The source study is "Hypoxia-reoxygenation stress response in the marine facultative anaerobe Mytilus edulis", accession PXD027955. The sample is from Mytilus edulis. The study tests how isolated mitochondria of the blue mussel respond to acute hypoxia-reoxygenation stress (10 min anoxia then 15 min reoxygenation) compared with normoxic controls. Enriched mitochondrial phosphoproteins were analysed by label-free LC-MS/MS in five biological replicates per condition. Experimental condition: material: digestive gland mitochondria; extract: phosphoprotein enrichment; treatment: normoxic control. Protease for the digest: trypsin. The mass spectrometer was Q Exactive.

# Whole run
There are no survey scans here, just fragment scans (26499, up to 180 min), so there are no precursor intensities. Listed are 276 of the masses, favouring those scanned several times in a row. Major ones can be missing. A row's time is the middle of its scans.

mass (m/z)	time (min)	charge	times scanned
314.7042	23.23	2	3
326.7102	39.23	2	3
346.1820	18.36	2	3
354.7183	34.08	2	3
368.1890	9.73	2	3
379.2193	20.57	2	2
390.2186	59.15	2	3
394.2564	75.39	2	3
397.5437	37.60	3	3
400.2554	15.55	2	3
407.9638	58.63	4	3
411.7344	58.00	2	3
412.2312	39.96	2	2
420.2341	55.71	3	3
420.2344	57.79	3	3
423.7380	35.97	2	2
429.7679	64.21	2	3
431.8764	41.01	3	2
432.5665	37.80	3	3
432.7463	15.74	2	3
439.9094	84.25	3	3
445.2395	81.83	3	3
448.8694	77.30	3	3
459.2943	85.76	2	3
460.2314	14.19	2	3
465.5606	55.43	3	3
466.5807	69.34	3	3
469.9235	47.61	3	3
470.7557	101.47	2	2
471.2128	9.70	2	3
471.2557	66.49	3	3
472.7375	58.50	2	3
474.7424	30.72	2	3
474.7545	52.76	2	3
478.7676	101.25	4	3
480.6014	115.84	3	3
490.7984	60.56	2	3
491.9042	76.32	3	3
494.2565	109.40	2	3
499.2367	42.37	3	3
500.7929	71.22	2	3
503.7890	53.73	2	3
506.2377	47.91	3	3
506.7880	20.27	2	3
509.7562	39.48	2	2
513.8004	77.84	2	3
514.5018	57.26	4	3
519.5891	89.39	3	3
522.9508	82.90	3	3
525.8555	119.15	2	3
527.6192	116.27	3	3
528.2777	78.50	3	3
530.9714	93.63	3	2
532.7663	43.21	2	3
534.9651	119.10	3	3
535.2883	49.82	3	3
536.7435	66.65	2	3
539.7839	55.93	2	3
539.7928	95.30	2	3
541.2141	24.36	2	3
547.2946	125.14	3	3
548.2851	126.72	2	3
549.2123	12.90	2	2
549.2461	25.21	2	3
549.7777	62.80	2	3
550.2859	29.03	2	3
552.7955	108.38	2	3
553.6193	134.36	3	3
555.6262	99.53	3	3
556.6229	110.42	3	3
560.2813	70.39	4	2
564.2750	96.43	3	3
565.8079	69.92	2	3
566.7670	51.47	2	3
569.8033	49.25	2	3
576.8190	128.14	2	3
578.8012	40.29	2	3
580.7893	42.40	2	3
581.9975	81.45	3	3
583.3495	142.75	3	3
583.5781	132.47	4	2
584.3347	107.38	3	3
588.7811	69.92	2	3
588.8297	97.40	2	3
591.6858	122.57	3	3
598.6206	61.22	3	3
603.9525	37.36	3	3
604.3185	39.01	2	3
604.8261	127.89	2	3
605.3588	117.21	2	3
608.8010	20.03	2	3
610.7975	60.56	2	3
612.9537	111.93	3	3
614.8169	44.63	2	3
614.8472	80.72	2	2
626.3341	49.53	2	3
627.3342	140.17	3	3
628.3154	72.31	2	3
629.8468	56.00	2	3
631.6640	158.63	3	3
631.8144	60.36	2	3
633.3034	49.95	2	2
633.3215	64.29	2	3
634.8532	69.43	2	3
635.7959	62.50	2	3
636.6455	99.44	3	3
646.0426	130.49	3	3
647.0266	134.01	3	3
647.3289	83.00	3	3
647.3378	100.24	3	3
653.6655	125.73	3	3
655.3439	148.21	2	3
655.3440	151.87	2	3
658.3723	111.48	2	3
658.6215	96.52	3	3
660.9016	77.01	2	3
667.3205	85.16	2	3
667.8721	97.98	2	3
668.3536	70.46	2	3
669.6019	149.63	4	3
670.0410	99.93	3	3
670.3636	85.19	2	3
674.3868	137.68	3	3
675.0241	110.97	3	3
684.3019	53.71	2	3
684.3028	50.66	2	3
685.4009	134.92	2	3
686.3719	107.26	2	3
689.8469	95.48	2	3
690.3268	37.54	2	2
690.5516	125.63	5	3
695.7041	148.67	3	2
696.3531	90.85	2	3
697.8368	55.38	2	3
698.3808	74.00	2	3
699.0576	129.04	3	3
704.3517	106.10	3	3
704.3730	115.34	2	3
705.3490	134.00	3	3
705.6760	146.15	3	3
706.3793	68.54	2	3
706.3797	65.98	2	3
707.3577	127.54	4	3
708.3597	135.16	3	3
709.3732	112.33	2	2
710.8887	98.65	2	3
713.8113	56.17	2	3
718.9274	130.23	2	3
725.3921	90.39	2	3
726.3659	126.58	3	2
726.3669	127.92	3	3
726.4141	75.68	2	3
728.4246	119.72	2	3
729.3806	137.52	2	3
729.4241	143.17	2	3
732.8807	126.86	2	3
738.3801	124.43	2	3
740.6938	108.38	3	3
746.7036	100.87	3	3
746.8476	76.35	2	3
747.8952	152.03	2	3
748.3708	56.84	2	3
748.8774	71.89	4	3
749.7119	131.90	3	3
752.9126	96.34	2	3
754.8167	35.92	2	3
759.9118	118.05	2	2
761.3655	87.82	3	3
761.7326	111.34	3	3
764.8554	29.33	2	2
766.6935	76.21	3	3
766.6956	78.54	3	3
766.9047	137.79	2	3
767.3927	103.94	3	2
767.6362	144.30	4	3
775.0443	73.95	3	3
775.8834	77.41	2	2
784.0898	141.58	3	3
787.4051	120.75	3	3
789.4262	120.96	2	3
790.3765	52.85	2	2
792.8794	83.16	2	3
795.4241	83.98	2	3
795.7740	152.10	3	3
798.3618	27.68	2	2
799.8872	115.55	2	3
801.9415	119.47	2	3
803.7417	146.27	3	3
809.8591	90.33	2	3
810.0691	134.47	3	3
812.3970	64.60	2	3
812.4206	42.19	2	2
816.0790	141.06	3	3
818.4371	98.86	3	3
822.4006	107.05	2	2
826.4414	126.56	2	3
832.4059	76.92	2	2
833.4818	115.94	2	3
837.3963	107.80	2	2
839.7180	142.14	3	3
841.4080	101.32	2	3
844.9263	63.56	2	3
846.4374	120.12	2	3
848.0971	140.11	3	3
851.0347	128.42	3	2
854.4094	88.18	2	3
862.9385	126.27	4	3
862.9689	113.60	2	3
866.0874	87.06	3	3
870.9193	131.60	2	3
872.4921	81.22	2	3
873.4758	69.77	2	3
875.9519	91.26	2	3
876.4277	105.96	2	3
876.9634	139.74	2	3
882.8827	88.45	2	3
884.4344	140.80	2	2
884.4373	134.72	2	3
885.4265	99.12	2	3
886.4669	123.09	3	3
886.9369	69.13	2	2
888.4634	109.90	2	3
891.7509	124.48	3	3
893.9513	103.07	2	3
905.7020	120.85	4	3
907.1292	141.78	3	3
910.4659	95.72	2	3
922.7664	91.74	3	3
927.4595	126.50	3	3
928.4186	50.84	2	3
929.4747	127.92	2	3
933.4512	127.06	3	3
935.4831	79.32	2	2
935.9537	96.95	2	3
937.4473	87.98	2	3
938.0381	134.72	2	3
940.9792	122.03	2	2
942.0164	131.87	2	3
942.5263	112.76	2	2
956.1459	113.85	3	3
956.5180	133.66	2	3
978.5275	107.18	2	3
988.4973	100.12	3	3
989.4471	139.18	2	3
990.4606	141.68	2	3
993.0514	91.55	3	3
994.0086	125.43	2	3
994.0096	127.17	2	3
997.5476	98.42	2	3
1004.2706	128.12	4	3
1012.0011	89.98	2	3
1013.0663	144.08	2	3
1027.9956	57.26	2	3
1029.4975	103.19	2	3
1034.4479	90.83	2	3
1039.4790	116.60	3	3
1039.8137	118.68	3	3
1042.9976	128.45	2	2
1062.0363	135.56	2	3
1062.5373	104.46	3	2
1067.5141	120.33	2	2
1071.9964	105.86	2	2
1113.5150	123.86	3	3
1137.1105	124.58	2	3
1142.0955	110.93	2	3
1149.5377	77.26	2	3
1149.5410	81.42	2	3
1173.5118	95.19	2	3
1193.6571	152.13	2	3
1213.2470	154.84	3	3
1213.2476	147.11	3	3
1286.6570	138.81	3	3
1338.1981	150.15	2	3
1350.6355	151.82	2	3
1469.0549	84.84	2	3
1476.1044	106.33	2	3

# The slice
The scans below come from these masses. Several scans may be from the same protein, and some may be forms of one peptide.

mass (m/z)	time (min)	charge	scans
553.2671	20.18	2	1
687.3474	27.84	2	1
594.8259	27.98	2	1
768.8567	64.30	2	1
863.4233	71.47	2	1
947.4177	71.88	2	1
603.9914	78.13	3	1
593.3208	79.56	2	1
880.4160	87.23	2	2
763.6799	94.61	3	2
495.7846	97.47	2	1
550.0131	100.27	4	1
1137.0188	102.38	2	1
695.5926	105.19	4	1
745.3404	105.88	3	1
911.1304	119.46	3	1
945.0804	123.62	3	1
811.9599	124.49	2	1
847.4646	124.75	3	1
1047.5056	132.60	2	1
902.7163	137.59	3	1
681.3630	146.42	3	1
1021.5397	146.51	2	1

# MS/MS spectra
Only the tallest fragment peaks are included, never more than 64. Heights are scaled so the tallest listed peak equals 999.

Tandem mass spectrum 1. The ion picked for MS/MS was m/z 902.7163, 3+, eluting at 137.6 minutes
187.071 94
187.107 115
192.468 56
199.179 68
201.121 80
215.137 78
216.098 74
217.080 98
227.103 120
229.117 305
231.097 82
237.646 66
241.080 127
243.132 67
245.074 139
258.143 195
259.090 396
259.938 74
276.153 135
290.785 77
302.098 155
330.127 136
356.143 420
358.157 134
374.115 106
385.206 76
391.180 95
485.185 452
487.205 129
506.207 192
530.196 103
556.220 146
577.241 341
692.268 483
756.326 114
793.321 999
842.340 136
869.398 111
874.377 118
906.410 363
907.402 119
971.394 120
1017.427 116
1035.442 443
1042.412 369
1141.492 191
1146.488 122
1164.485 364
Labelled peaks: 276.15 -> y(2) | 391.18 -> y(3) | 506.21 -> y(4) | 577.24 -> y(5) | 692.27 -> y(6) | 793.32 -> y(7) | 906.41 -> y(8) | 1035.44 -> y(9) | 1164.49 -> y(10) | 229.12 -> b(2) | 358.16 -> b(3) | 487.21 -> b(4) | 842.34 -> b(7) | 971.39 -> b(8) | 1042.41 -> b(9) | 1141.49 -> b(10) | 258.14 -> y(2)-18 | 1017.43 -> y(9)-18 | 1146.49 -> y(10)-18 | 201.12 -> a(2) | 187.07 -> internal AD | 215.14 -> internal IT | 217.08 -> internal TD | 227.10 -> internal EP | 231.10 -> internal EE-28 | 241.08 -> internal EE-18 | 243.13 -> internal EI | 245.07 -> internal DE | 259.09 -> internal EE | 302.10 -> internal ADD | 330.13 -> internal EEA | 356.14 -> internal EEP | 374.12 -> internal DEE | 485.19 -> internal EEPE | 556.22 -> internal PEEEA
Shortlist:
#1 IDEEPEEEAVADDVEEITDADDEK as its M+1 isotope - confident, 99%

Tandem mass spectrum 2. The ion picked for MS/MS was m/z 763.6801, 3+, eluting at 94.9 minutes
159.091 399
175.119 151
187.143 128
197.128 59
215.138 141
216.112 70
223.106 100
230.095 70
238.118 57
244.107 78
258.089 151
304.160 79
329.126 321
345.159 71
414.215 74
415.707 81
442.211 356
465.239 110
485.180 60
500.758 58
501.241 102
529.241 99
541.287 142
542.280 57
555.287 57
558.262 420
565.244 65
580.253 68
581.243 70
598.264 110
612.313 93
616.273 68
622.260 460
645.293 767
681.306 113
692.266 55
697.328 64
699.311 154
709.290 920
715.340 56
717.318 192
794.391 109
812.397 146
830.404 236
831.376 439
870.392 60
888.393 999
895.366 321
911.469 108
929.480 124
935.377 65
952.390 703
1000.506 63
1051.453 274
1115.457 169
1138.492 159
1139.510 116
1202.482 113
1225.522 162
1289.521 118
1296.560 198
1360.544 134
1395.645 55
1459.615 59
Labelled peaks: 175.12 -> y(1) | 304.16 -> y(2) | 565.24 -> y(4) | 622.26 -> y(5) | 709.29 -> y(6) | 895.37 -> y(7) | 952.39 -> y(8) | 1115.46 -> y(9) | 1202.48 -> y(10) | 1289.52 -> y(11) | 1360.54 -> y(12) | 1459.62 -> y(13) | 215.14 -> b(2) | 717.32 -> b(7) | 830.40 -> b(8) | 929.48 -> b(9) | 1000.51 -> b(10) | 501.24 -> y(4)-64 | 558.26 -> y(5)-64 | 645.29 -> y(6)-64 | 692.27 -> y(6)-17 | 831.38 -> y(7)-64 | 888.39 -> y(8)-64 | 935.38 -> y(8)-17 | 1051.45 -> y(9)-64 | 1138.49 -> y(10)-64 | 1225.52 -> y(11)-64 | 1296.56 -> y(12)-64 | 197.13 -> b(2)-18 | 699.31 -> b(7)-18 | 812.40 -> b(8)-18 | 911.47 -> b(9)-18 | 187.14 -> a(2) | 216.11 -> internal GW-28 | 230.10 -> internal PC[Carbamidomethyl]-28 | 244.11 -> internal GW | 258.09 -> internal PC[Carbamidomethyl] | 329.13 -> internal PC[Carbamidomethyl]A | 345.16 -> internal C[Carbamidomethyl]AL | 442.21 -> internal PC[Carbamidomethyl]AL | 612.31 -> internal PC[Carbamidomethyl]ALVA | 159.09 -> imm. W
Shortlist:
#1 LTSSPC[Carbamidomethyl]ALVASSYGWSGNM[Oxidation]ER - confident, 99%

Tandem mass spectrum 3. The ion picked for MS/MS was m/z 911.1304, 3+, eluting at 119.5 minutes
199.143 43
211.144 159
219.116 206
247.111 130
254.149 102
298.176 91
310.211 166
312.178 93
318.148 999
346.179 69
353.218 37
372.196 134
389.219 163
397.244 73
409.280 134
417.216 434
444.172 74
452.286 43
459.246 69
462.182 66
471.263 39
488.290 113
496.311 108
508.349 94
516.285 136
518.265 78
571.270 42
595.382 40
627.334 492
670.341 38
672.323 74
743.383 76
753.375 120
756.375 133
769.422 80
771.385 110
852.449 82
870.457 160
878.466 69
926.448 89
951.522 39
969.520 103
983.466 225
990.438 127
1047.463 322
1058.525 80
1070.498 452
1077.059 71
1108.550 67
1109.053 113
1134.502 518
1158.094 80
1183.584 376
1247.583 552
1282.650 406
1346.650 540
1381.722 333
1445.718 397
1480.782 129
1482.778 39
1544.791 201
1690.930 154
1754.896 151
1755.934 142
Labelled peaks: 312.18 -> y(2) | 459.25 -> y(3) | 627.33 -> y(5) | 756.38 -> y(6) | 990.44 -> y(8) | 1047.46 -> y(9) | 1134.50 -> y(10) | 1247.58 -> y(11) | 1346.65 -> y(12) | 1445.72 -> y(13) | 1544.79 -> y(14) | 1108.55 -> y(21)^2 | 1158.09 -> y(22)^2 | 318.15 -> b(3) | 417.22 -> b(4) | 516.29 -> b(5) | 926.45 -> y(8)-64 | 983.47 -> y(9)-64 | 1070.50 -> y(10)-64 | 1183.58 -> y(11)-64 | 1282.65 -> y(12)-64 | 1381.72 -> y(13)-64 | 1480.78 -> y(14)-64 | 1690.93 -> y(16)-64 | 254.15 -> b(3)-64 | 353.22 -> b(4)-64 | 452.29 -> b(5)-64 | 743.38 -> b(8)-18 | 389.22 -> a(4) | 488.29 -> a(5) | 199.14 -> internal VV | 211.14 -> internal PI | 219.12 -> internal M[Oxidation]V-28 | 247.11 -> internal M[Oxidation]V | 298.18 -> internal SPI | 310.21 -> internal PIV | 346.18 -> internal M[Oxidation]VV | 397.24 -> internal SPIV | 409.28 -> internal PIVV | 508.35 -> internal PIVVV | 1109.05 -> y(21)^2 iso1
Shortlist:
#1 GLM[Oxidation]VVTGSESPIVVVLSGSM[Oxidation]EPAFHR - confident, 99%

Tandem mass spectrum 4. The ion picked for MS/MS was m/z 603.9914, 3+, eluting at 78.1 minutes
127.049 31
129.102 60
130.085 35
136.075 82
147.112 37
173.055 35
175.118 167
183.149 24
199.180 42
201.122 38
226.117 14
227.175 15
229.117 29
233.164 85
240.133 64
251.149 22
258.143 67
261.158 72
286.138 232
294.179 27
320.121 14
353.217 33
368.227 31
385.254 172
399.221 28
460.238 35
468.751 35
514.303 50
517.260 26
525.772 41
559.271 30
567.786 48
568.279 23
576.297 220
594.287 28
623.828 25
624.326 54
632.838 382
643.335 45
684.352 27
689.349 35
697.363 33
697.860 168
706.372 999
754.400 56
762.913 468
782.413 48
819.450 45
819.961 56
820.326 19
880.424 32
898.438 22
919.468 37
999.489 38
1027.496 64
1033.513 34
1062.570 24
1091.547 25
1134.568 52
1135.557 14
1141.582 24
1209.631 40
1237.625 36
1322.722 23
Labelled peaks: 175.12 -> y(1) | 385.25 -> y(3) | 643.34 -> y(5) | 468.75 -> y(7)^2 | 525.77 -> y(8)^2 | 576.30 -> y(9)^2 | 632.84 -> y(10)^2 | 706.37 -> y(11)^2 | 762.91 -> y(12)^2 | 819.45 -> y(13)^2 | 173.06 -> b(2) | 286.14 -> b(3) | 399.22 -> b(4) | 368.23 -> y(3)-17 | 782.41 -> y(6)-17 | 919.47 -> y(7)-17 | 460.24 -> y(7)-17^2 | 1033.51 -> y(8)-17 | 517.26 -> y(8)-17^2 | 1134.57 -> y(9)-17 | 567.79 -> y(9)-17^2 | 623.83 -> y(10)-18^2 | 624.33 -> y(10)-17^2 | 697.36 -> y(11)-18^2 | 697.86 -> y(11)-17^2 | 754.40 -> y(12)-17^2 | 258.14 -> a(3) | 199.18 -> internal LL-28 | 201.12 -> internal DL-28 | 227.18 -> internal LL | 229.12 -> internal DL | 233.16 -> internal LF-28 | 261.16 -> internal LF
Shortlist:
#1 GDLLFLTNHREEPIR - confident, 99%

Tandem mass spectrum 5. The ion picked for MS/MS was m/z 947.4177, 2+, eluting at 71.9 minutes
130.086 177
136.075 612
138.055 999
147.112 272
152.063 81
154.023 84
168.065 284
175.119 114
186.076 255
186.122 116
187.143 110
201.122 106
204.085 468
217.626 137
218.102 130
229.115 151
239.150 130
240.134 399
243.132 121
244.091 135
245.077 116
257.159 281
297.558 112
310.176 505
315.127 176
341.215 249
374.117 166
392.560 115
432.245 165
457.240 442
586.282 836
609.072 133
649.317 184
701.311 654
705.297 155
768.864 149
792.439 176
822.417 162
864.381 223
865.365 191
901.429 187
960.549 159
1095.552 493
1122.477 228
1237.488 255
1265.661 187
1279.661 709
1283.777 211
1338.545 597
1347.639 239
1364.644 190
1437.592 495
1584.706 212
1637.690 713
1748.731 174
Labelled peaks: 147.11 -> y(1) | 310.18 -> y(2) | 457.24 -> y(3) | 586.28 -> y(4) | 701.31 -> y(5) | 864.38 -> y(6) | 1122.48 -> y(8) | 1237.49 -> y(9) | 1338.55 -> y(10) | 1637.69 -> y(13) | 257.16 -> b(2) | 901.43 -> b(8) | 1437.59 -> b(12) | 130.09 -> y(1)-17 | 1748.73 -> y(14)-17 | 239.15 -> b(2)-18 | 240.13 -> b(2)-17 | 865.37 -> b(14)-18^2 | 245.08 -> internal DE | 315.13 -> internal QAD | 374.12 -> internal DEE | 136.08 -> imm. Y
Shortlist:
#1 KQADITDEEYN[Deamidated]EFYK - confident, 99%

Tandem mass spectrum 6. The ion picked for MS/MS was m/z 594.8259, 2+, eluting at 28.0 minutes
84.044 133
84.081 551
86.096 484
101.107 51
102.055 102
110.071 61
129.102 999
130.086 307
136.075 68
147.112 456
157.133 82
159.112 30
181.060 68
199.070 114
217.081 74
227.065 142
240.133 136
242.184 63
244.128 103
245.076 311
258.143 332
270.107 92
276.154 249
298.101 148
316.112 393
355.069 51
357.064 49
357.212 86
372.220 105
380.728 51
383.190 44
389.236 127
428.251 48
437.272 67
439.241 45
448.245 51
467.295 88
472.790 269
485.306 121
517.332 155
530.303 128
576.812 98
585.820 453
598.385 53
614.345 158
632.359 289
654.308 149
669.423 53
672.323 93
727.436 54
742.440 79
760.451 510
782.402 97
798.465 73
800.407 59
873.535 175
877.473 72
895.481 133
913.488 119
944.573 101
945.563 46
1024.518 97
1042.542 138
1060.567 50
Labelled peaks: 147.11 -> y(1) | 276.15 -> y(2) | 389.24 -> y(3) | 517.33 -> y(4) | 632.36 -> y(5) | 760.45 -> y(6) | 380.73 -> y(6)^2 | 873.54 -> y(7) | 437.27 -> y(7)^2 | 944.57 -> y(8) | 472.79 -> y(8)^2 | 530.30 -> y(9)^2 | 245.08 -> b(2) | 316.11 -> b(3) | 672.32 -> b(6) | 800.41 -> b(7) | 913.49 -> b(8) | 1042.54 -> b(9) | 129.10 -> y(1)-18 | 130.09 -> y(1)-17 | 258.14 -> y(2)-18 | 614.35 -> y(5)-18 | 742.44 -> y(6)-18 | 227.07 -> b(2)-18 | 298.10 -> b(3)-18 | 654.31 -> b(6)-18 | 782.40 -> b(7)-18 | 895.48 -> b(8)-18 | 448.25 -> b(8)-18^2 | 1024.52 -> b(9)-18 | 102.06 -> a(1) | 217.08 -> a(2) | 585.82 -> p-18^2 | 242.18 -> internal LK | 244.13 -> internal KD | 357.21 -> internal LKD | 372.22 -> internal KDK | 428.25 -> internal DALK | 485.31 -> internal LKDK | 84.04 -> imm. E-18 | 84.08 -> imm. K-17 | 86.10 -> imm. L/I | 101.11 -> imm. K
Shortlist:
#1 EDALKDKIEK - confident, 99%

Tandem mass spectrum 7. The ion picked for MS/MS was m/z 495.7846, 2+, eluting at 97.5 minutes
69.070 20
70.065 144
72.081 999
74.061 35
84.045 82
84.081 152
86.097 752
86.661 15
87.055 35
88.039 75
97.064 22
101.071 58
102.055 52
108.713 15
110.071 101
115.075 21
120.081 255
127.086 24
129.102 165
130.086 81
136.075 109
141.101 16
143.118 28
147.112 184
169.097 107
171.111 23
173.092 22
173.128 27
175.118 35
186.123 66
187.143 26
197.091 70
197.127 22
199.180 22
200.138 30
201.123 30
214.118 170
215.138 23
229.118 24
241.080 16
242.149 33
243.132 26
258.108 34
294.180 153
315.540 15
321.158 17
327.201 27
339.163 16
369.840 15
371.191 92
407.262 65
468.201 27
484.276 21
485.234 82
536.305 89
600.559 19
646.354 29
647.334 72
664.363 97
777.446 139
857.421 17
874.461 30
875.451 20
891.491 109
Labelled peaks: 147.11 -> y(1) | 294.18 -> y(2) | 407.26 -> y(3) | 536.31 -> y(4) | 664.36 -> y(5) | 777.45 -> y(6) | 891.49 -> y(7) | 214.12 -> b(2) | 327.20 -> b(3) | 129.10 -> y(1)-18 | 130.09 -> y(1)-17 | 646.35 -> y(5)-18 | 647.33 -> y(5)-17 | 874.46 -> y(7)-17 | 197.09 -> b(2)-17 | 186.12 -> a(2) | 215.14 -> internal EL-28 | 242.15 -> internal LQ | 243.13 -> internal EL | 258.11 -> internal QE | 371.19 -> internal LQE | 484.28 -> internal LQEL | 485.23 -> internal NLQE | 72.08 -> imm. V | 84.05 -> imm. E-18 | 84.08 -> imm. K-17 | 86.10 -> imm. L/I | 87.06 -> imm. N | 101.07 -> imm. Q | 102.06 -> imm. E | 120.08 -> imm. F
Shortlist:
#1 VNLQELFK - confident, 99%

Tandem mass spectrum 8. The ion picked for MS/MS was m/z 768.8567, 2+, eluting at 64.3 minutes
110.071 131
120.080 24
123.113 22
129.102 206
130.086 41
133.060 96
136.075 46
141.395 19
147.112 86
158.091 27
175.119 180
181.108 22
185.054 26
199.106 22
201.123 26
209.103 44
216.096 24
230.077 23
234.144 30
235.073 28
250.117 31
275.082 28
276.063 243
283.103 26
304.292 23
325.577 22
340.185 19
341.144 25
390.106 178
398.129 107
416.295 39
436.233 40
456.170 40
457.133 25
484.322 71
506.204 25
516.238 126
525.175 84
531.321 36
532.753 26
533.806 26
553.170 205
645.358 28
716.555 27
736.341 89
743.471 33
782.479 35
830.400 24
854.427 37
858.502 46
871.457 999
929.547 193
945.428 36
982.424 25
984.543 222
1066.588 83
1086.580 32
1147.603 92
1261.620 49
Labelled peaks: 175.12 -> y(1) | 416.30 -> y(3) | 531.32 -> y(4) | 645.36 -> y(5) | 871.46 -> y(7) | 436.23 -> y(7)^2 | 984.54 -> y(8) | 1147.60 -> y(9) | 276.06 -> b(2) | 390.11 -> b(3) | 553.17 -> b(4) | 158.09 -> y(1)-17 | 854.43 -> y(7)-17 | 525.18 -> a(4) | 230.08 -> internal ND | 340.19 -> internal LPE | 341.14 -> internal PEN | 456.17 -> internal PEND | 136.08 -> imm. Y
Shortlist:
#1 DC[Carbamidomethyl]NYLPENDLKR - confident, 99%

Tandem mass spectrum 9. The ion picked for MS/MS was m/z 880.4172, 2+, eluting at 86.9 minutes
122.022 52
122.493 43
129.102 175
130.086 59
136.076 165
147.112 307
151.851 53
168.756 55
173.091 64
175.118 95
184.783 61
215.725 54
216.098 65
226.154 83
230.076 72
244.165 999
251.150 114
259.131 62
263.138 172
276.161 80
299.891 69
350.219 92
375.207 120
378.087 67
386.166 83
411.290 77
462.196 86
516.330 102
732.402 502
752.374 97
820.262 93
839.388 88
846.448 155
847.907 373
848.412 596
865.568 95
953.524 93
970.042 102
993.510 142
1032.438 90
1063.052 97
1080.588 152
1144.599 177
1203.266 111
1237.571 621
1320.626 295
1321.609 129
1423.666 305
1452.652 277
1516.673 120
Labelled peaks: -
Shortlist: not identified
Several fragments fit a peptide of similar m/z: RVFITDNFEDM[Oxidation]MPK, 2+, precursor 879.91. Ions: 147.11 -> y(1) | 244.17 -> y(2) | 375.21 -> y(3) | 516.33 -> b(4) | 732.40 -> b(6) | 846.45 -> b(7) | 993.51 -> b(8)

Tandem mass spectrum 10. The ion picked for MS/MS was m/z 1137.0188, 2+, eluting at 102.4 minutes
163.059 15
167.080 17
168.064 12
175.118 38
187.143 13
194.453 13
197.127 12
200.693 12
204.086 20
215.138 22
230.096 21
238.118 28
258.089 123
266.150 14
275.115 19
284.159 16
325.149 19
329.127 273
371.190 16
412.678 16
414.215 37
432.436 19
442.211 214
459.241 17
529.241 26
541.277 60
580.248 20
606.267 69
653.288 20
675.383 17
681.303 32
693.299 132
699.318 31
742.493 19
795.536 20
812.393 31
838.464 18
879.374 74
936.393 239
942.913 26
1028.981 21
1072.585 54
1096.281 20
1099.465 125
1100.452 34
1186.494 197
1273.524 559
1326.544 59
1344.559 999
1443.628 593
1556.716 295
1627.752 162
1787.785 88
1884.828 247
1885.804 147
Relative to scan 2, the neutral mass is about 16.00 Da lighter. Shared peaks include scan 2's b(2) and y(1). Shifted by that mass: scan 2's y(5) to 606.27, y(6) to 693.30, y(7) to 879.37, y(8) to 936.39, y(9) to 1099.47.
Labelled peaks: 175.12 -> y(1) | 606.27 -> y(5) | 693.30 -> y(6) | 879.37 -> y(7) | 936.39 -> y(8) | 1099.47 -> y(9) | 1186.49 -> y(10) | 1273.52 -> y(11) | 1344.56 -> y(12) | 1443.63 -> y(13) | 1556.72 -> y(14) | 1627.75 -> y(15) | 1787.79 -> y(16) | 1884.83 -> y(17) | 942.91 -> y(17)^2 | 215.14 -> b(2) | 1326.54 -> y(12)-18 | 197.13 -> b(2)-18 | 284.16 -> b(3)-18 | 371.19 -> b(4)-18 | 699.32 -> b(7)-18 | 812.39 -> b(8)-18 | 187.14 -> a(2) | 230.10 -> internal PC[Carbamidomethyl]-28 | 258.09 -> internal PC[Carbamidomethyl] | 329.13 -> internal PC[Carbamidomethyl]A | 442.21 -> internal PC[Carbamidomethyl]AL | 541.28 -> internal PC[Carbamidomethyl]ALV
Shortlist:
#1 LTSSPC[Carbamidomethyl]ALVASSYGWSGNMER - confident, 99%

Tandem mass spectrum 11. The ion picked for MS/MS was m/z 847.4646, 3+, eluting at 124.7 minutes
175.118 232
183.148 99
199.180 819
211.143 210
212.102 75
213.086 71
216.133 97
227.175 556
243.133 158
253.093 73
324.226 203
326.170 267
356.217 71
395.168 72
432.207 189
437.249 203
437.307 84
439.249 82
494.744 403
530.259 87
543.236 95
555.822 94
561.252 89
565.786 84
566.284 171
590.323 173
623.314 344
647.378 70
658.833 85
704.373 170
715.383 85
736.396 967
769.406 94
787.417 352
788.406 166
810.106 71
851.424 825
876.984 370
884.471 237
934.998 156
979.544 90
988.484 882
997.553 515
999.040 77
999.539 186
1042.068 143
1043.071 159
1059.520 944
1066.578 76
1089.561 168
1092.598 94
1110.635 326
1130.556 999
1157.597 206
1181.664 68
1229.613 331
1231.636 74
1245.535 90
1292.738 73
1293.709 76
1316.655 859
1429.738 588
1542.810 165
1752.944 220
Labelled peaks: -
Shortlist: unassigned

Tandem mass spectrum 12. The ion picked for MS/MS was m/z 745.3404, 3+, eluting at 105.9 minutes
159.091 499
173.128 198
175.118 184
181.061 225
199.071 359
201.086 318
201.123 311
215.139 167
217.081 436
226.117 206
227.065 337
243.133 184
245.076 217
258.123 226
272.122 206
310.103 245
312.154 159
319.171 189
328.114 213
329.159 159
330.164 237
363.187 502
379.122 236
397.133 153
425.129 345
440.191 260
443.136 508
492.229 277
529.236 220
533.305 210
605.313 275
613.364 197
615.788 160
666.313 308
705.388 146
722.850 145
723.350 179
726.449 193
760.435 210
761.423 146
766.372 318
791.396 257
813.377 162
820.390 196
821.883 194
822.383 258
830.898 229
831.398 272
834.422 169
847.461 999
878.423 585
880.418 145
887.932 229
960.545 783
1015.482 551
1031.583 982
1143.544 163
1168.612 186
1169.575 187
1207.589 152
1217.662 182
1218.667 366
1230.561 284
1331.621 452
Labelled peaks: 363.19 -> y(3) | 492.23 -> y(4) | 605.31 -> y(5) | 791.40 -> y(6) | 878.42 -> y(7) | 1015.48 -> y(8) | 1143.54 -> y(9) | 615.79 -> y(10)^2 | 1331.62 -> y(11) | 666.31 -> y(11)^2 | 722.85 -> y(12)^2 | 766.37 -> y(13)^2 | 830.90 -> y(14)^2 | 245.08 -> b(2) | 821.88 -> y(14)-18^2 | 822.38 -> y(14)-17^2 | 227.07 -> b(2)-18 | 328.11 -> b(3)-18 | 443.14 -> b(4)-18 | 217.08 -> a(2) | 312.15 -> internal TDL-18 | 330.16 -> internal TDL | 159.09 -> imm. W | 723.35 -> y(12)^2 iso1 | 831.40 -> y(14)^2 iso1
Shortlist:
#1 EDTDLESLTSQHSWLESEK - confident, 99%
Probably mixed in: EAAWAISNLTISGR, 2+, precursor 744.89. Ions: 175.12 -> y(1) | 201.09 -> b(2) | 272.12 -> b(3) | 319.17 -> y(3) | 529.24 -> b(5) | 533.31 -> y(5) | 760.44 -> y(7) | 847.46 -> y(8) | 960.55 -> y(9) | 1031.58 -> y(10) | 1217.66 -> y(11)

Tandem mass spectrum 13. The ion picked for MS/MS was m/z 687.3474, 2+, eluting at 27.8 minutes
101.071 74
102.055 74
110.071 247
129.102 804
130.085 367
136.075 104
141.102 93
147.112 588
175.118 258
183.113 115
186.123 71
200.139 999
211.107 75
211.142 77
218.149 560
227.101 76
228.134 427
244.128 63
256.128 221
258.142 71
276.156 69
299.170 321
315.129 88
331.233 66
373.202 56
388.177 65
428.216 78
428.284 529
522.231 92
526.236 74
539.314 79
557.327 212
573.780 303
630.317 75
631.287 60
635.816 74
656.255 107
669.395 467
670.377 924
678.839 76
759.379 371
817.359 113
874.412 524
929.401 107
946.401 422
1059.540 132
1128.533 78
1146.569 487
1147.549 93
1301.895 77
Labelled peaks: 147.11 -> y(1) | 218.15 -> y(2) | 331.23 -> y(3) | 428.28 -> y(4) | 557.33 -> y(5) | 759.38 -> y(7) | 874.41 -> y(8) | 1059.54 -> y(9) | 1146.57 -> y(10) | 573.78 -> y(10)^2 | 630.32 -> y(11)^2 | 228.13 -> b(2) | 817.36 -> b(7) | 946.40 -> b(8) | 522.23 -> b(9)^2 | 129.10 -> y(1)-18 | 130.09 -> y(1)-17 | 539.31 -> y(5)-18 | 1128.53 -> y(10)-18 | 211.11 -> b(2)-17 | 929.40 -> b(8)-17 | 200.14 -> a(2) | 678.84 -> p-17^2 | 211.14 -> internal PL | 227.10 -> internal EP | 102.06 -> imm. E
Shortlist:
#1 NLSK[Carbamidomethyl]DSDEPLAK - likely, 75%

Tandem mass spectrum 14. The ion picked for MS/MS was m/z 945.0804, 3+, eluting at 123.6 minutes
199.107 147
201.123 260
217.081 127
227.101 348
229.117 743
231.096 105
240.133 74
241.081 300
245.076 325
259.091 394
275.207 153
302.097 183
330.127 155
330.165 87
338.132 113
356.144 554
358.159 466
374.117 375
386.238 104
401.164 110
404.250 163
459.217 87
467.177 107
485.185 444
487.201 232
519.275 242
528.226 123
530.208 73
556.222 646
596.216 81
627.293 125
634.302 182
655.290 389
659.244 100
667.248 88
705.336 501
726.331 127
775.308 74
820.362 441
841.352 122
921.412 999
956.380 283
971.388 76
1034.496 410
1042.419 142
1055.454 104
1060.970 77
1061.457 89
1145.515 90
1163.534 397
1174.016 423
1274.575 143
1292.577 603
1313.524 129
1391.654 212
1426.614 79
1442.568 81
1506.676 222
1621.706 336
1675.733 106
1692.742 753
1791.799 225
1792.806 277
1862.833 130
Labelled peaks: 275.21 -> y(2) | 404.25 -> y(3) | 519.28 -> y(4) | 634.30 -> y(5) | 705.34 -> y(6) | 820.36 -> y(7) | 921.41 -> y(8) | 1034.50 -> y(9) | 1163.53 -> y(10) | 1292.58 -> y(11) | 1391.65 -> y(12) | 1506.68 -> y(13) | 1621.71 -> y(14) | 1692.74 -> y(15) | 1791.80 -> y(16) | 1862.83 -> y(17) | 1060.97 -> y(19)^2 | 1174.02 -> y(21)^2 | 229.12 -> b(2) | 358.16 -> b(3) | 487.20 -> b(4) | 971.39 -> b(8) | 1042.42 -> b(9) | 1442.57 -> b(13) | 386.24 -> y(3)-18 | 1145.52 -> y(10)-18 | 1274.58 -> y(11)-18 | 1675.73 -> y(15)-17 | 201.12 -> a(2) | 330.17 -> a(3) | 199.11 -> internal EP-28 | 217.08 -> internal TD | 227.10 -> internal EP | 231.10 -> internal EE-28 | 241.08 -> internal EE-18 | 245.08 -> internal DE | 259.09 -> internal EE | 302.10 -> internal ADD | 330.13 -> internal EEA | 338.13 -> internal EEP-18 | 356.14 -> internal EEP | 374.12 -> internal DEE | 401.16 -> internal VADD | 485.19 -> internal EEPE | 556.22 -> internal PEEEA | 655.29 -> internal PEEEAV | 1792.81 -> y(16) iso1
Shortlist:
#1 IDEEPEEEAVADDVEEITDADDEKK - confident, 99%

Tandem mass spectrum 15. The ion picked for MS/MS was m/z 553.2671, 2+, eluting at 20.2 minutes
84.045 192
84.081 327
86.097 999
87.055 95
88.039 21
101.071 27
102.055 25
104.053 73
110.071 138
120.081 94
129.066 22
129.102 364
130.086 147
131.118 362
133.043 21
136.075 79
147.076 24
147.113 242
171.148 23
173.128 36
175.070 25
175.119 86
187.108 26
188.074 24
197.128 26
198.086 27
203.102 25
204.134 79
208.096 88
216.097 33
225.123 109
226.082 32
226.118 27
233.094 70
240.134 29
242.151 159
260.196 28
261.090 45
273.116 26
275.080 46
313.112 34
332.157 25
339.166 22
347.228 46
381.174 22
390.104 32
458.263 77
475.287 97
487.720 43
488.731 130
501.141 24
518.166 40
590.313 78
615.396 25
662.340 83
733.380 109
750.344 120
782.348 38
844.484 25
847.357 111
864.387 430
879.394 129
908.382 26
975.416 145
Labelled peaks: 147.11 -> y(1) | 260.20 -> y(2) | 347.23 -> y(3) | 475.29 -> y(4) | 590.31 -> y(5) | 750.34 -> y(6) | 864.39 -> y(7) | 242.15 -> b(2) | 129.10 -> y(1)-18 | 130.09 -> y(1)-17 | 458.26 -> y(4)-17 | 847.36 -> y(7)-17 | 975.42 -> y(8)-17 | 487.72 -> y(8)-18^2 | 225.12 -> b(2)-17 | 339.17 -> b(3)-17 | 198.09 -> internal QS-18 | 216.10 -> internal QS | 275.08 -> internal NC[Carbamidomethyl] | 390.10 -> internal NC[Carbamidomethyl]D | 518.17 -> internal QNC[Carbamidomethyl]D | 84.05 -> imm. Q-17 | 84.08 -> imm. K-17 | 86.10 -> imm. L/I | 87.06 -> imm. N | 88.04 -> imm. D | 101.07 -> imm. Q | 133.04 -> imm. C(cam)
Shortlist:
#1 LQNC[Carbamidomethyl]DQSLK - confident, 99%

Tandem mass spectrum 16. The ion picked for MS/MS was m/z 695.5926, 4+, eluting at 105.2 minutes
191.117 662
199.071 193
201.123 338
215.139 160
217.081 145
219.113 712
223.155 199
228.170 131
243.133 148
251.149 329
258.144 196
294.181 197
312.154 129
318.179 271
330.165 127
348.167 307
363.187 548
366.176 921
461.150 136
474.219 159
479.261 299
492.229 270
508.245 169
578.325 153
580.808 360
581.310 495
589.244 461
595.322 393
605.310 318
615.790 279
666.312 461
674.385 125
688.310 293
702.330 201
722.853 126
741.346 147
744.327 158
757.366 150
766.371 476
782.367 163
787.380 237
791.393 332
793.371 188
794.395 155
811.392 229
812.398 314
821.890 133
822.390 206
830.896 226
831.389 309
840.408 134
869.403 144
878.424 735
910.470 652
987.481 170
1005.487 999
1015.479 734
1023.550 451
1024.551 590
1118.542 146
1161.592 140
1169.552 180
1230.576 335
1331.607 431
Labelled peaks: 363.19 -> y(3) | 492.23 -> y(4) | 605.31 -> y(5) | 791.39 -> y(6) | 878.42 -> y(7) | 1015.48 -> y(8) | 508.25 -> y(8)^2 | 1230.58 -> y(10) | 615.79 -> y(10)^2 | 1331.61 -> y(11) | 666.31 -> y(11)^2 | 722.85 -> y(12)^2 | 766.37 -> y(13)^2 | 830.90 -> y(14)^2 | 702.33 -> y(18)^3 | 219.11 -> b(2) | 318.18 -> b(3) | 674.39 -> b(6) | 1005.49 -> b(9) | 258.14 -> y(2)-18 | 474.22 -> y(4)-18 | 757.37 -> y(13)-18^2 | 821.89 -> y(14)-18^2 | 987.48 -> b(9)-18 | 191.12 -> a(2) | 199.07 -> internal DT-18 | 201.12 -> internal SL | 215.14 -> internal LT | 217.08 -> internal DT | 228.17 -> internal VK | 243.13 -> internal LE | 312.15 -> internal TDL-18 | 330.17 -> internal TDL | 461.15 -> internal EDTD | 822.39 -> y(14)-18^2 iso1
Shortlist:
#1 FAVVKEDTDLESLTSQHSWLESEK as its M+1 isotope - confident, 99%

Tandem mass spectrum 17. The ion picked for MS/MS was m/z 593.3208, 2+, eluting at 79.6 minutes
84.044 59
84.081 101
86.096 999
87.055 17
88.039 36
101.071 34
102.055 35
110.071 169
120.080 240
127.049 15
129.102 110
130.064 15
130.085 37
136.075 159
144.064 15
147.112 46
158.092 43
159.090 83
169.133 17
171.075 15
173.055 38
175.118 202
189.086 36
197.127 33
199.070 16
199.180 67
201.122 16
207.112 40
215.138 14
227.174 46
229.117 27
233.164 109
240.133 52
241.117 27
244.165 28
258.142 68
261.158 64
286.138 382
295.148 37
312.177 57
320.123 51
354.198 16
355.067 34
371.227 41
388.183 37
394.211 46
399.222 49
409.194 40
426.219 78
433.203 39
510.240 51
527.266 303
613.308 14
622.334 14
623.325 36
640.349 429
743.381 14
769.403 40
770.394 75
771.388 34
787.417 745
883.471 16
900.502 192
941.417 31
Against scan 4, the neutral mass is about 624.33 Da lighter. The peaks in common include that scan's b(2), b(3), b(4) and y(1). Moved by the same mass, divided by the ion's charge: that scan's y(11)^2 to 394.21 (y(6)^2 here).
Labelled peaks: 175.12 -> y(1) | 312.18 -> y(2) | 426.22 -> y(3) | 527.27 -> y(4) | 640.35 -> y(5) | 787.42 -> y(6) | 394.21 -> y(6)^2 | 900.50 -> y(7) | 173.06 -> b(2) | 286.14 -> b(3) | 399.22 -> b(4) | 158.09 -> y(1)-17 | 295.15 -> y(2)-17 | 409.19 -> y(3)-17 | 510.24 -> y(4)-17 | 622.33 -> y(5)-18 | 623.33 -> y(5)-17 | 769.40 -> y(6)-18 | 770.39 -> y(6)-17 | 883.47 -> y(7)-17 | 258.14 -> a(3) | 371.23 -> a(4) | 197.13 -> internal LT-18 | 199.18 -> internal LL-28 | 201.12 -> internal DL-28 | 215.14 -> internal LT | 227.17 -> internal LL | 229.12 -> internal DL | 233.16 -> internal LF-28 | 261.16 -> internal LF | 86.10 -> imm. L/I | 87.06 -> imm. N | 88.04 -> imm. D | 110.07 -> imm. H | 120.08 -> imm. F
Shortlist:
#1 GDLLFLTNHR - confident, 99%

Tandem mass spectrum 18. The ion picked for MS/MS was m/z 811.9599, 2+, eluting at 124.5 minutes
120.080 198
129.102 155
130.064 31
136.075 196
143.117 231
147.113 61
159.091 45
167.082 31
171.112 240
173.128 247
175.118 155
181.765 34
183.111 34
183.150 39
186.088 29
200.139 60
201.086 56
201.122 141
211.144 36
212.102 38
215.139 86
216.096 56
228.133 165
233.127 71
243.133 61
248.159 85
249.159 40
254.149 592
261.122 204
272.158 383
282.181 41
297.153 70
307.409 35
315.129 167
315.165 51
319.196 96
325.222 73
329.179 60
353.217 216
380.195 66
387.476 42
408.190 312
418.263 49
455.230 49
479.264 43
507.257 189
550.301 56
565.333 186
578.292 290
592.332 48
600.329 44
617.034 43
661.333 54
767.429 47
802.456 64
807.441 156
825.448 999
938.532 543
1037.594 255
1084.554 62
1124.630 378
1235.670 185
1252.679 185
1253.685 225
Labelled peaks: 147.11 -> y(1) | 248.16 -> y(2) | 319.20 -> y(3) | 418.26 -> y(4) | 565.33 -> y(5) | 825.45 -> y(7) | 938.53 -> y(8) | 1037.59 -> y(9) | 1124.63 -> y(10) | 1252.68 -> y(11) | 171.11 -> b(2) | 272.16 -> b(3) | 129.10 -> y(1)-18 | 807.44 -> y(7)-18 | 1235.67 -> y(11)-17 | 254.15 -> b(3)-18 | 353.22 -> b(4)-18 | 143.12 -> a(2) | 173.13 -> internal TV-28 | 183.11 -> internal TV-18 | 183.15 -> internal LP-28 | 200.14 -> internal VQ-28 | 201.12 -> internal TV | 211.14 -> internal LP | 215.14 -> internal IT | 216.10 -> internal QS | 228.13 -> internal VQ | 233.13 -> internal PY-28 | 261.12 -> internal PY | 297.15 -> internal VQS-18 | 315.17 -> internal VQS | 329.18 -> internal TVQ | 408.19 -> internal PYF | 507.26 -> internal PYFV | 578.29 -> internal PYFVA | 120.08 -> imm. F | 136.08 -> imm. Y | 1253.69 -> y(11) iso1
Shortlist:
#1 GITVQSVLPYFVATK - confident, 99%

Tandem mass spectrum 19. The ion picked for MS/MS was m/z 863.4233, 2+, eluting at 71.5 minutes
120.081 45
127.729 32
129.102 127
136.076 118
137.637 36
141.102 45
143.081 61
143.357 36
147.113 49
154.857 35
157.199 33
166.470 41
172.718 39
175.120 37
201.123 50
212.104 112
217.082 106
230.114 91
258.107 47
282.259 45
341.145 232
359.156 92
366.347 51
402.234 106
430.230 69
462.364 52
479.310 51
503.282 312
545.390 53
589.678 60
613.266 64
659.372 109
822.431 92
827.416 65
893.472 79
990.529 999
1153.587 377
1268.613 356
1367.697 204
Labelled peaks: 147.11 -> y(1) | 402.23 -> y(4) | 503.28 -> y(5) | 659.37 -> y(7) | 822.43 -> y(8) | 893.47 -> y(9) | 990.53 -> y(10) | 1153.59 -> y(11) | 1268.61 -> y(12) | 1367.70 -> y(13) | 143.08 -> b(2) | 230.11 -> b(3) | 359.16 -> b(4) | 129.10 -> y(1)-18 | 212.10 -> b(3)-18 | 341.15 -> b(4)-18 | 201.12 -> internal VT | 217.08 -> internal SE | 136.08 -> imm. Y
Shortlist:
#1 AASEVDYPAYGVTGPTK - confident, 99%

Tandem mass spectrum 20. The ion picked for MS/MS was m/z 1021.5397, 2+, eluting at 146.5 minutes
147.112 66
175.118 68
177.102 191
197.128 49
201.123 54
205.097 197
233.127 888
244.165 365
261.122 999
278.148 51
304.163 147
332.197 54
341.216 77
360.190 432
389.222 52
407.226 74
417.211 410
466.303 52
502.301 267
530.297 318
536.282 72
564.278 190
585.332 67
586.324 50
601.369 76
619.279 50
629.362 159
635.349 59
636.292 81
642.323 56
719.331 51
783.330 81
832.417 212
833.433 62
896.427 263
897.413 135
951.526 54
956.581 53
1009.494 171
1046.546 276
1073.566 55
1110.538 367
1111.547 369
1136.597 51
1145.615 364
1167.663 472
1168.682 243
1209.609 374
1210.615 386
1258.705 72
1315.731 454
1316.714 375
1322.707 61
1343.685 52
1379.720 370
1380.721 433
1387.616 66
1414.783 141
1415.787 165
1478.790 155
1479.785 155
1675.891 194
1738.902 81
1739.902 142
Labelled peaks: 147.11 -> y(1) | 244.17 -> y(2) | 407.23 -> y(3) | 636.29 -> y(5) | 783.33 -> y(6) | 896.43 -> y(7) | 1009.49 -> y(8) | 1110.54 -> y(9) | 1209.61 -> y(10) | 1322.71 -> y(11) | 1379.72 -> y(12) | 1478.79 -> y(13) | 1738.90 -> y(15) | 205.10 -> b(2) | 304.16 -> b(3) | 564.28 -> b(5) | 619.28 -> y(5)-17 | 719.33 -> y(6)-64 | 832.42 -> y(7)-64 | 1046.55 -> y(9)-64 | 1145.62 -> y(10)-64 | 1258.71 -> y(11)-64 | 1414.78 -> y(13)-64 | 177.10 -> a(2) | 536.28 -> a(5) | 360.19 -> internal VPY | 417.21 -> internal PYVG | 530.30 -> internal PYVGI | 629.36 -> internal PYVGIV | 1111.55 -> y(9) iso1 | 1210.62 -> y(10) iso1 | 1380.72 -> y(12) iso1 | 1415.79 -> y(13)-64 iso1 | 1479.79 -> y(13) iso1 | 1739.90 -> y(15) iso1
Shortlist:
#1 GFVPYVGIVTILM[Oxidation]NDYPK - confident, 99%

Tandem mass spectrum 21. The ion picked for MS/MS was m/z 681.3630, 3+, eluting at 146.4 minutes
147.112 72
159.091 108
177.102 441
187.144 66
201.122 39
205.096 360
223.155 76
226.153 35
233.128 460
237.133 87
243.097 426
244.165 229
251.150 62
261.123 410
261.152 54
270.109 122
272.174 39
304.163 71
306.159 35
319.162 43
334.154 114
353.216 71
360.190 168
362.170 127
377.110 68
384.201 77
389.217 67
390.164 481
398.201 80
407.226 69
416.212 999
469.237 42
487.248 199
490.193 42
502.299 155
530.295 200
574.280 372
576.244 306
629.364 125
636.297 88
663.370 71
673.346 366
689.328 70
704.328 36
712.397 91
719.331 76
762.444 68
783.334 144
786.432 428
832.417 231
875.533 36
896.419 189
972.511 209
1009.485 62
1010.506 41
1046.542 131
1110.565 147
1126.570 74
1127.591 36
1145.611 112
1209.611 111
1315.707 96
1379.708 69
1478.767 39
The same neutral mass as scan 20, in a different charge state and at about the same time. Shared peaks include scan 20's y(3), y(5), y(6), y(7), y(8), y(10), y(12) and y(13).
Labelled peaks: 147.11 -> y(1) | 244.17 -> y(2) | 407.23 -> y(3) | 636.30 -> y(5) | 783.33 -> y(6) | 896.42 -> y(7) | 1009.49 -> y(8) | 1110.57 -> y(9) | 1209.61 -> y(10) | 1379.71 -> y(12) | 1478.77 -> y(13) | 205.10 -> b(2) | 304.16 -> b(3) | 226.15 -> y(2)-18 | 389.22 -> y(3)-18 | 719.33 -> y(6)-64 | 832.42 -> y(7)-64 | 1046.54 -> y(9)-64 | 1145.61 -> y(10)-64 | 177.10 -> a(2) | 360.19 -> internal VPY | 377.11 -> internal M[Oxidation]ND | 490.19 -> internal LM[Oxidation]ND | 530.30 -> internal PYVGI | 629.36 -> internal PYVGIV
Shortlist:
#1 GFVPYVGIVTILM[Oxidation]NDYPK - confident, 99%

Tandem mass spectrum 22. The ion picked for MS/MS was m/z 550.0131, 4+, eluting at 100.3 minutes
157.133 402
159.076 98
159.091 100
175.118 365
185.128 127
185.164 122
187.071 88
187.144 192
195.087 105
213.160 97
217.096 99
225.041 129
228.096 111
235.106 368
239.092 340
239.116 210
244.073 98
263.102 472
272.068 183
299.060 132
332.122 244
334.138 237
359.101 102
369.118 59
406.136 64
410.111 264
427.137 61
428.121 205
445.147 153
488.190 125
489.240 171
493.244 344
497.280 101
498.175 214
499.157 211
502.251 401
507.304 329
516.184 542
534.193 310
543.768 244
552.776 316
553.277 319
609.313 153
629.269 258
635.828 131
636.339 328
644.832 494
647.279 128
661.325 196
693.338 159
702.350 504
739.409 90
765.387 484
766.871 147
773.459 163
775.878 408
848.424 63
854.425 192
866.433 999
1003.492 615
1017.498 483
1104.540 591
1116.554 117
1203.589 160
Labelled peaks: 175.12 -> y(1) | 507.30 -> y(4) | 636.34 -> y(5) | 765.39 -> y(6) | 866.43 -> y(7) | 1003.49 -> y(8) | 502.25 -> y(8)^2 | 1104.54 -> y(9) | 552.78 -> y(9)^2 | 609.31 -> y(10)^2 | 644.83 -> y(11)^2 | 702.35 -> y(12)^2 | 775.88 -> y(13)^2 | 534.19 -> b(5) | 647.28 -> b(6) | 848.42 -> y(7)-18 | 493.24 -> y(8)-18^2 | 543.77 -> y(9)-18^2 | 635.83 -> y(11)-18^2 | 693.34 -> y(12)-18^2 | 766.87 -> y(13)-18^2 | 272.07 -> b(2)-17 | 359.10 -> b(3)-17 | 445.15 -> b(4)-18 | 516.18 -> b(5)-18 | 629.27 -> b(6)-18 | 157.13 -> internal AI-28 | 159.08 -> internal SA | 185.13 -> internal AI | 187.07 -> internal DA | 235.11 -> internal FD-28 | 263.10 -> internal FD | 334.14 -> internal FDA | 406.14 -> internal C[Carbamidomethyl]SSA | 553.28 -> y(9)^2 iso1
Shortlist:
#1 QC[Carbamidomethyl]SSAIFDALTHTEEGFKR - confident, 99%

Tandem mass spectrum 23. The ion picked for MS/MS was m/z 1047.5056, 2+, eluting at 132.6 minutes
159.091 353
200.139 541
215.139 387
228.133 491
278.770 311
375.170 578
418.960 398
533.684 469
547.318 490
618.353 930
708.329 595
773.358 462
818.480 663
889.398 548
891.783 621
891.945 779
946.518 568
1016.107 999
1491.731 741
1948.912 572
Labelled peaks: 547.32 -> y(5) | 618.35 -> y(6) | 818.48 -> y(8) | 946.52 -> y(9) | 1491.73 -> y(14) | 228.13 -> b(2) | 375.17 -> b(3) | 200.14 -> a(2) | 215.14 -> internal LT
Shortlist:
#1 NLM[Oxidation]LDDDSLDQTVASLTAR - probable, 90%

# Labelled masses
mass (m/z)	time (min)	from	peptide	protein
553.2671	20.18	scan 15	LQNC[Carbamidomethyl]DQSLK	RUN and FYVE domain-containing protein 2,Protein RUFY3,RUN and FYVE domain-containing protein 1 (A0A8S3RRM0)
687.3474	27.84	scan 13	NLSK[Carbamidomethyl]DSDEPLAK (uncertain)	HSP90B (A0A8S3SEB5), if the peptide is right
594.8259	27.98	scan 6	EDALKDKIEK	HSP90B (A0A8S3SEB5)
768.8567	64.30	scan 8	DC[Carbamidomethyl]NYLPENDLKR	Serine/threonine-protein phosphatase (A0A8S3SQM5)
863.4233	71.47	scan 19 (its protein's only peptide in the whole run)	AASEVDYPAYGVTGPTK	Neural proliferation differentiation and control protein 1 (A0A8S3QCA6) (rests on one peptide)
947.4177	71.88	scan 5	KQADITDEEYN[Deamidated]EFYK	HSP90B (A0A8S3SEB5)
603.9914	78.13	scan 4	GDLLFLTNHREEPIR	Signal peptidase complex catalytic subunit SEC11 (A0A8S3SJ12)
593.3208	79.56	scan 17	GDLLFLTNHR	Signal peptidase complex catalytic subunit SEC11 (A0A8S3SJ12)
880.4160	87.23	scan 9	no label	-
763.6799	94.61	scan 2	LTSSPC[Carbamidomethyl]ALVASSYGWSGNM[Oxidation]ER	HSP90B (A0A8S3SEB5)
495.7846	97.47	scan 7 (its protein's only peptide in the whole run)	VNLQELFK	Peroxiredoxin-5 (A0A8S3UBW2) (rests on one peptide)
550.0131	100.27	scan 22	QC[Carbamidomethyl]SSAIFDALTHTEEGFKR	PrlC (A0A8S3PS05)
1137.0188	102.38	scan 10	LTSSPC[Carbamidomethyl]ALVASSYGWSGNMER	HSP90B (A0A8S3SEB5)
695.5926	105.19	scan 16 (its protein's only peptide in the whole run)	FAVVKEDTDLESLTSQHSWLESEK as its M+1 isotope	ACLY (A0A8S3UVI8) (rests on one peptide)
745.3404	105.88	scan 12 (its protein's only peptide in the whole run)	EDTDLESLTSQHSWLESEK	ACLY (A0A8S3UVI8) (rests on one peptide)
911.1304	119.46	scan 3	GLM[Oxidation]VVTGSESPIVVVLSGSM[Oxidation]EPAFHR	Signal peptidase complex catalytic subunit SEC11 (A0A8S3SJ12)
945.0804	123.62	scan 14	IDEEPEEEAVADDVEEITDADDEKK	HSP90B (A0A8S3SEB5)
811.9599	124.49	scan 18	GITVQSVLPYFVATK	HSD17B12 (A0A8S3RWR4)
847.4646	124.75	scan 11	no label	-
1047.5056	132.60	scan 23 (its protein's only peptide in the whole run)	NLM[Oxidation]LDDDSLDQTVASLTAR	CPEB (A0A8S3UVW9) (rests on one peptide)
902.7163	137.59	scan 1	IDEEPEEEAVADDVEEITDADDEK as its M+1 isotope	HSP90B (A0A8S3SEB5)
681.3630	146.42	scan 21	GFVPYVGIVTILM[Oxidation]NDYPK	Signal peptidase complex catalytic subunit SEC11 (A0A8S3SJ12)
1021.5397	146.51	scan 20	GFVPYVGIVTILM[Oxidation]NDYPK	Signal peptidase complex catalytic subunit SEC11 (A0A8S3SJ12)

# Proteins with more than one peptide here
- Scans 1, 2, 5, 6, 10 and 14: 5 peptides of HSP90B (MEDL_30224, A0A8S3SEB5). These scans cover residues 11-25, 287-296, 303-323 and 395-419 of its 430 residues. Scan 13 may belong here too.
- Scans 3, 4, 17, 20 and 21: 4 peptides of Signal peptidase complex catalytic subunit SEC11 (MEDL_33669, A0A8S3SJ12). These scans cover residues 41-81 and 133-150 of its 168 residues.
- Scans 12 and 16: 2 peptides of ACLY (MEDL_58191, A0A8S3UVI8). These scans cover residues 27-50 of its 175 residues.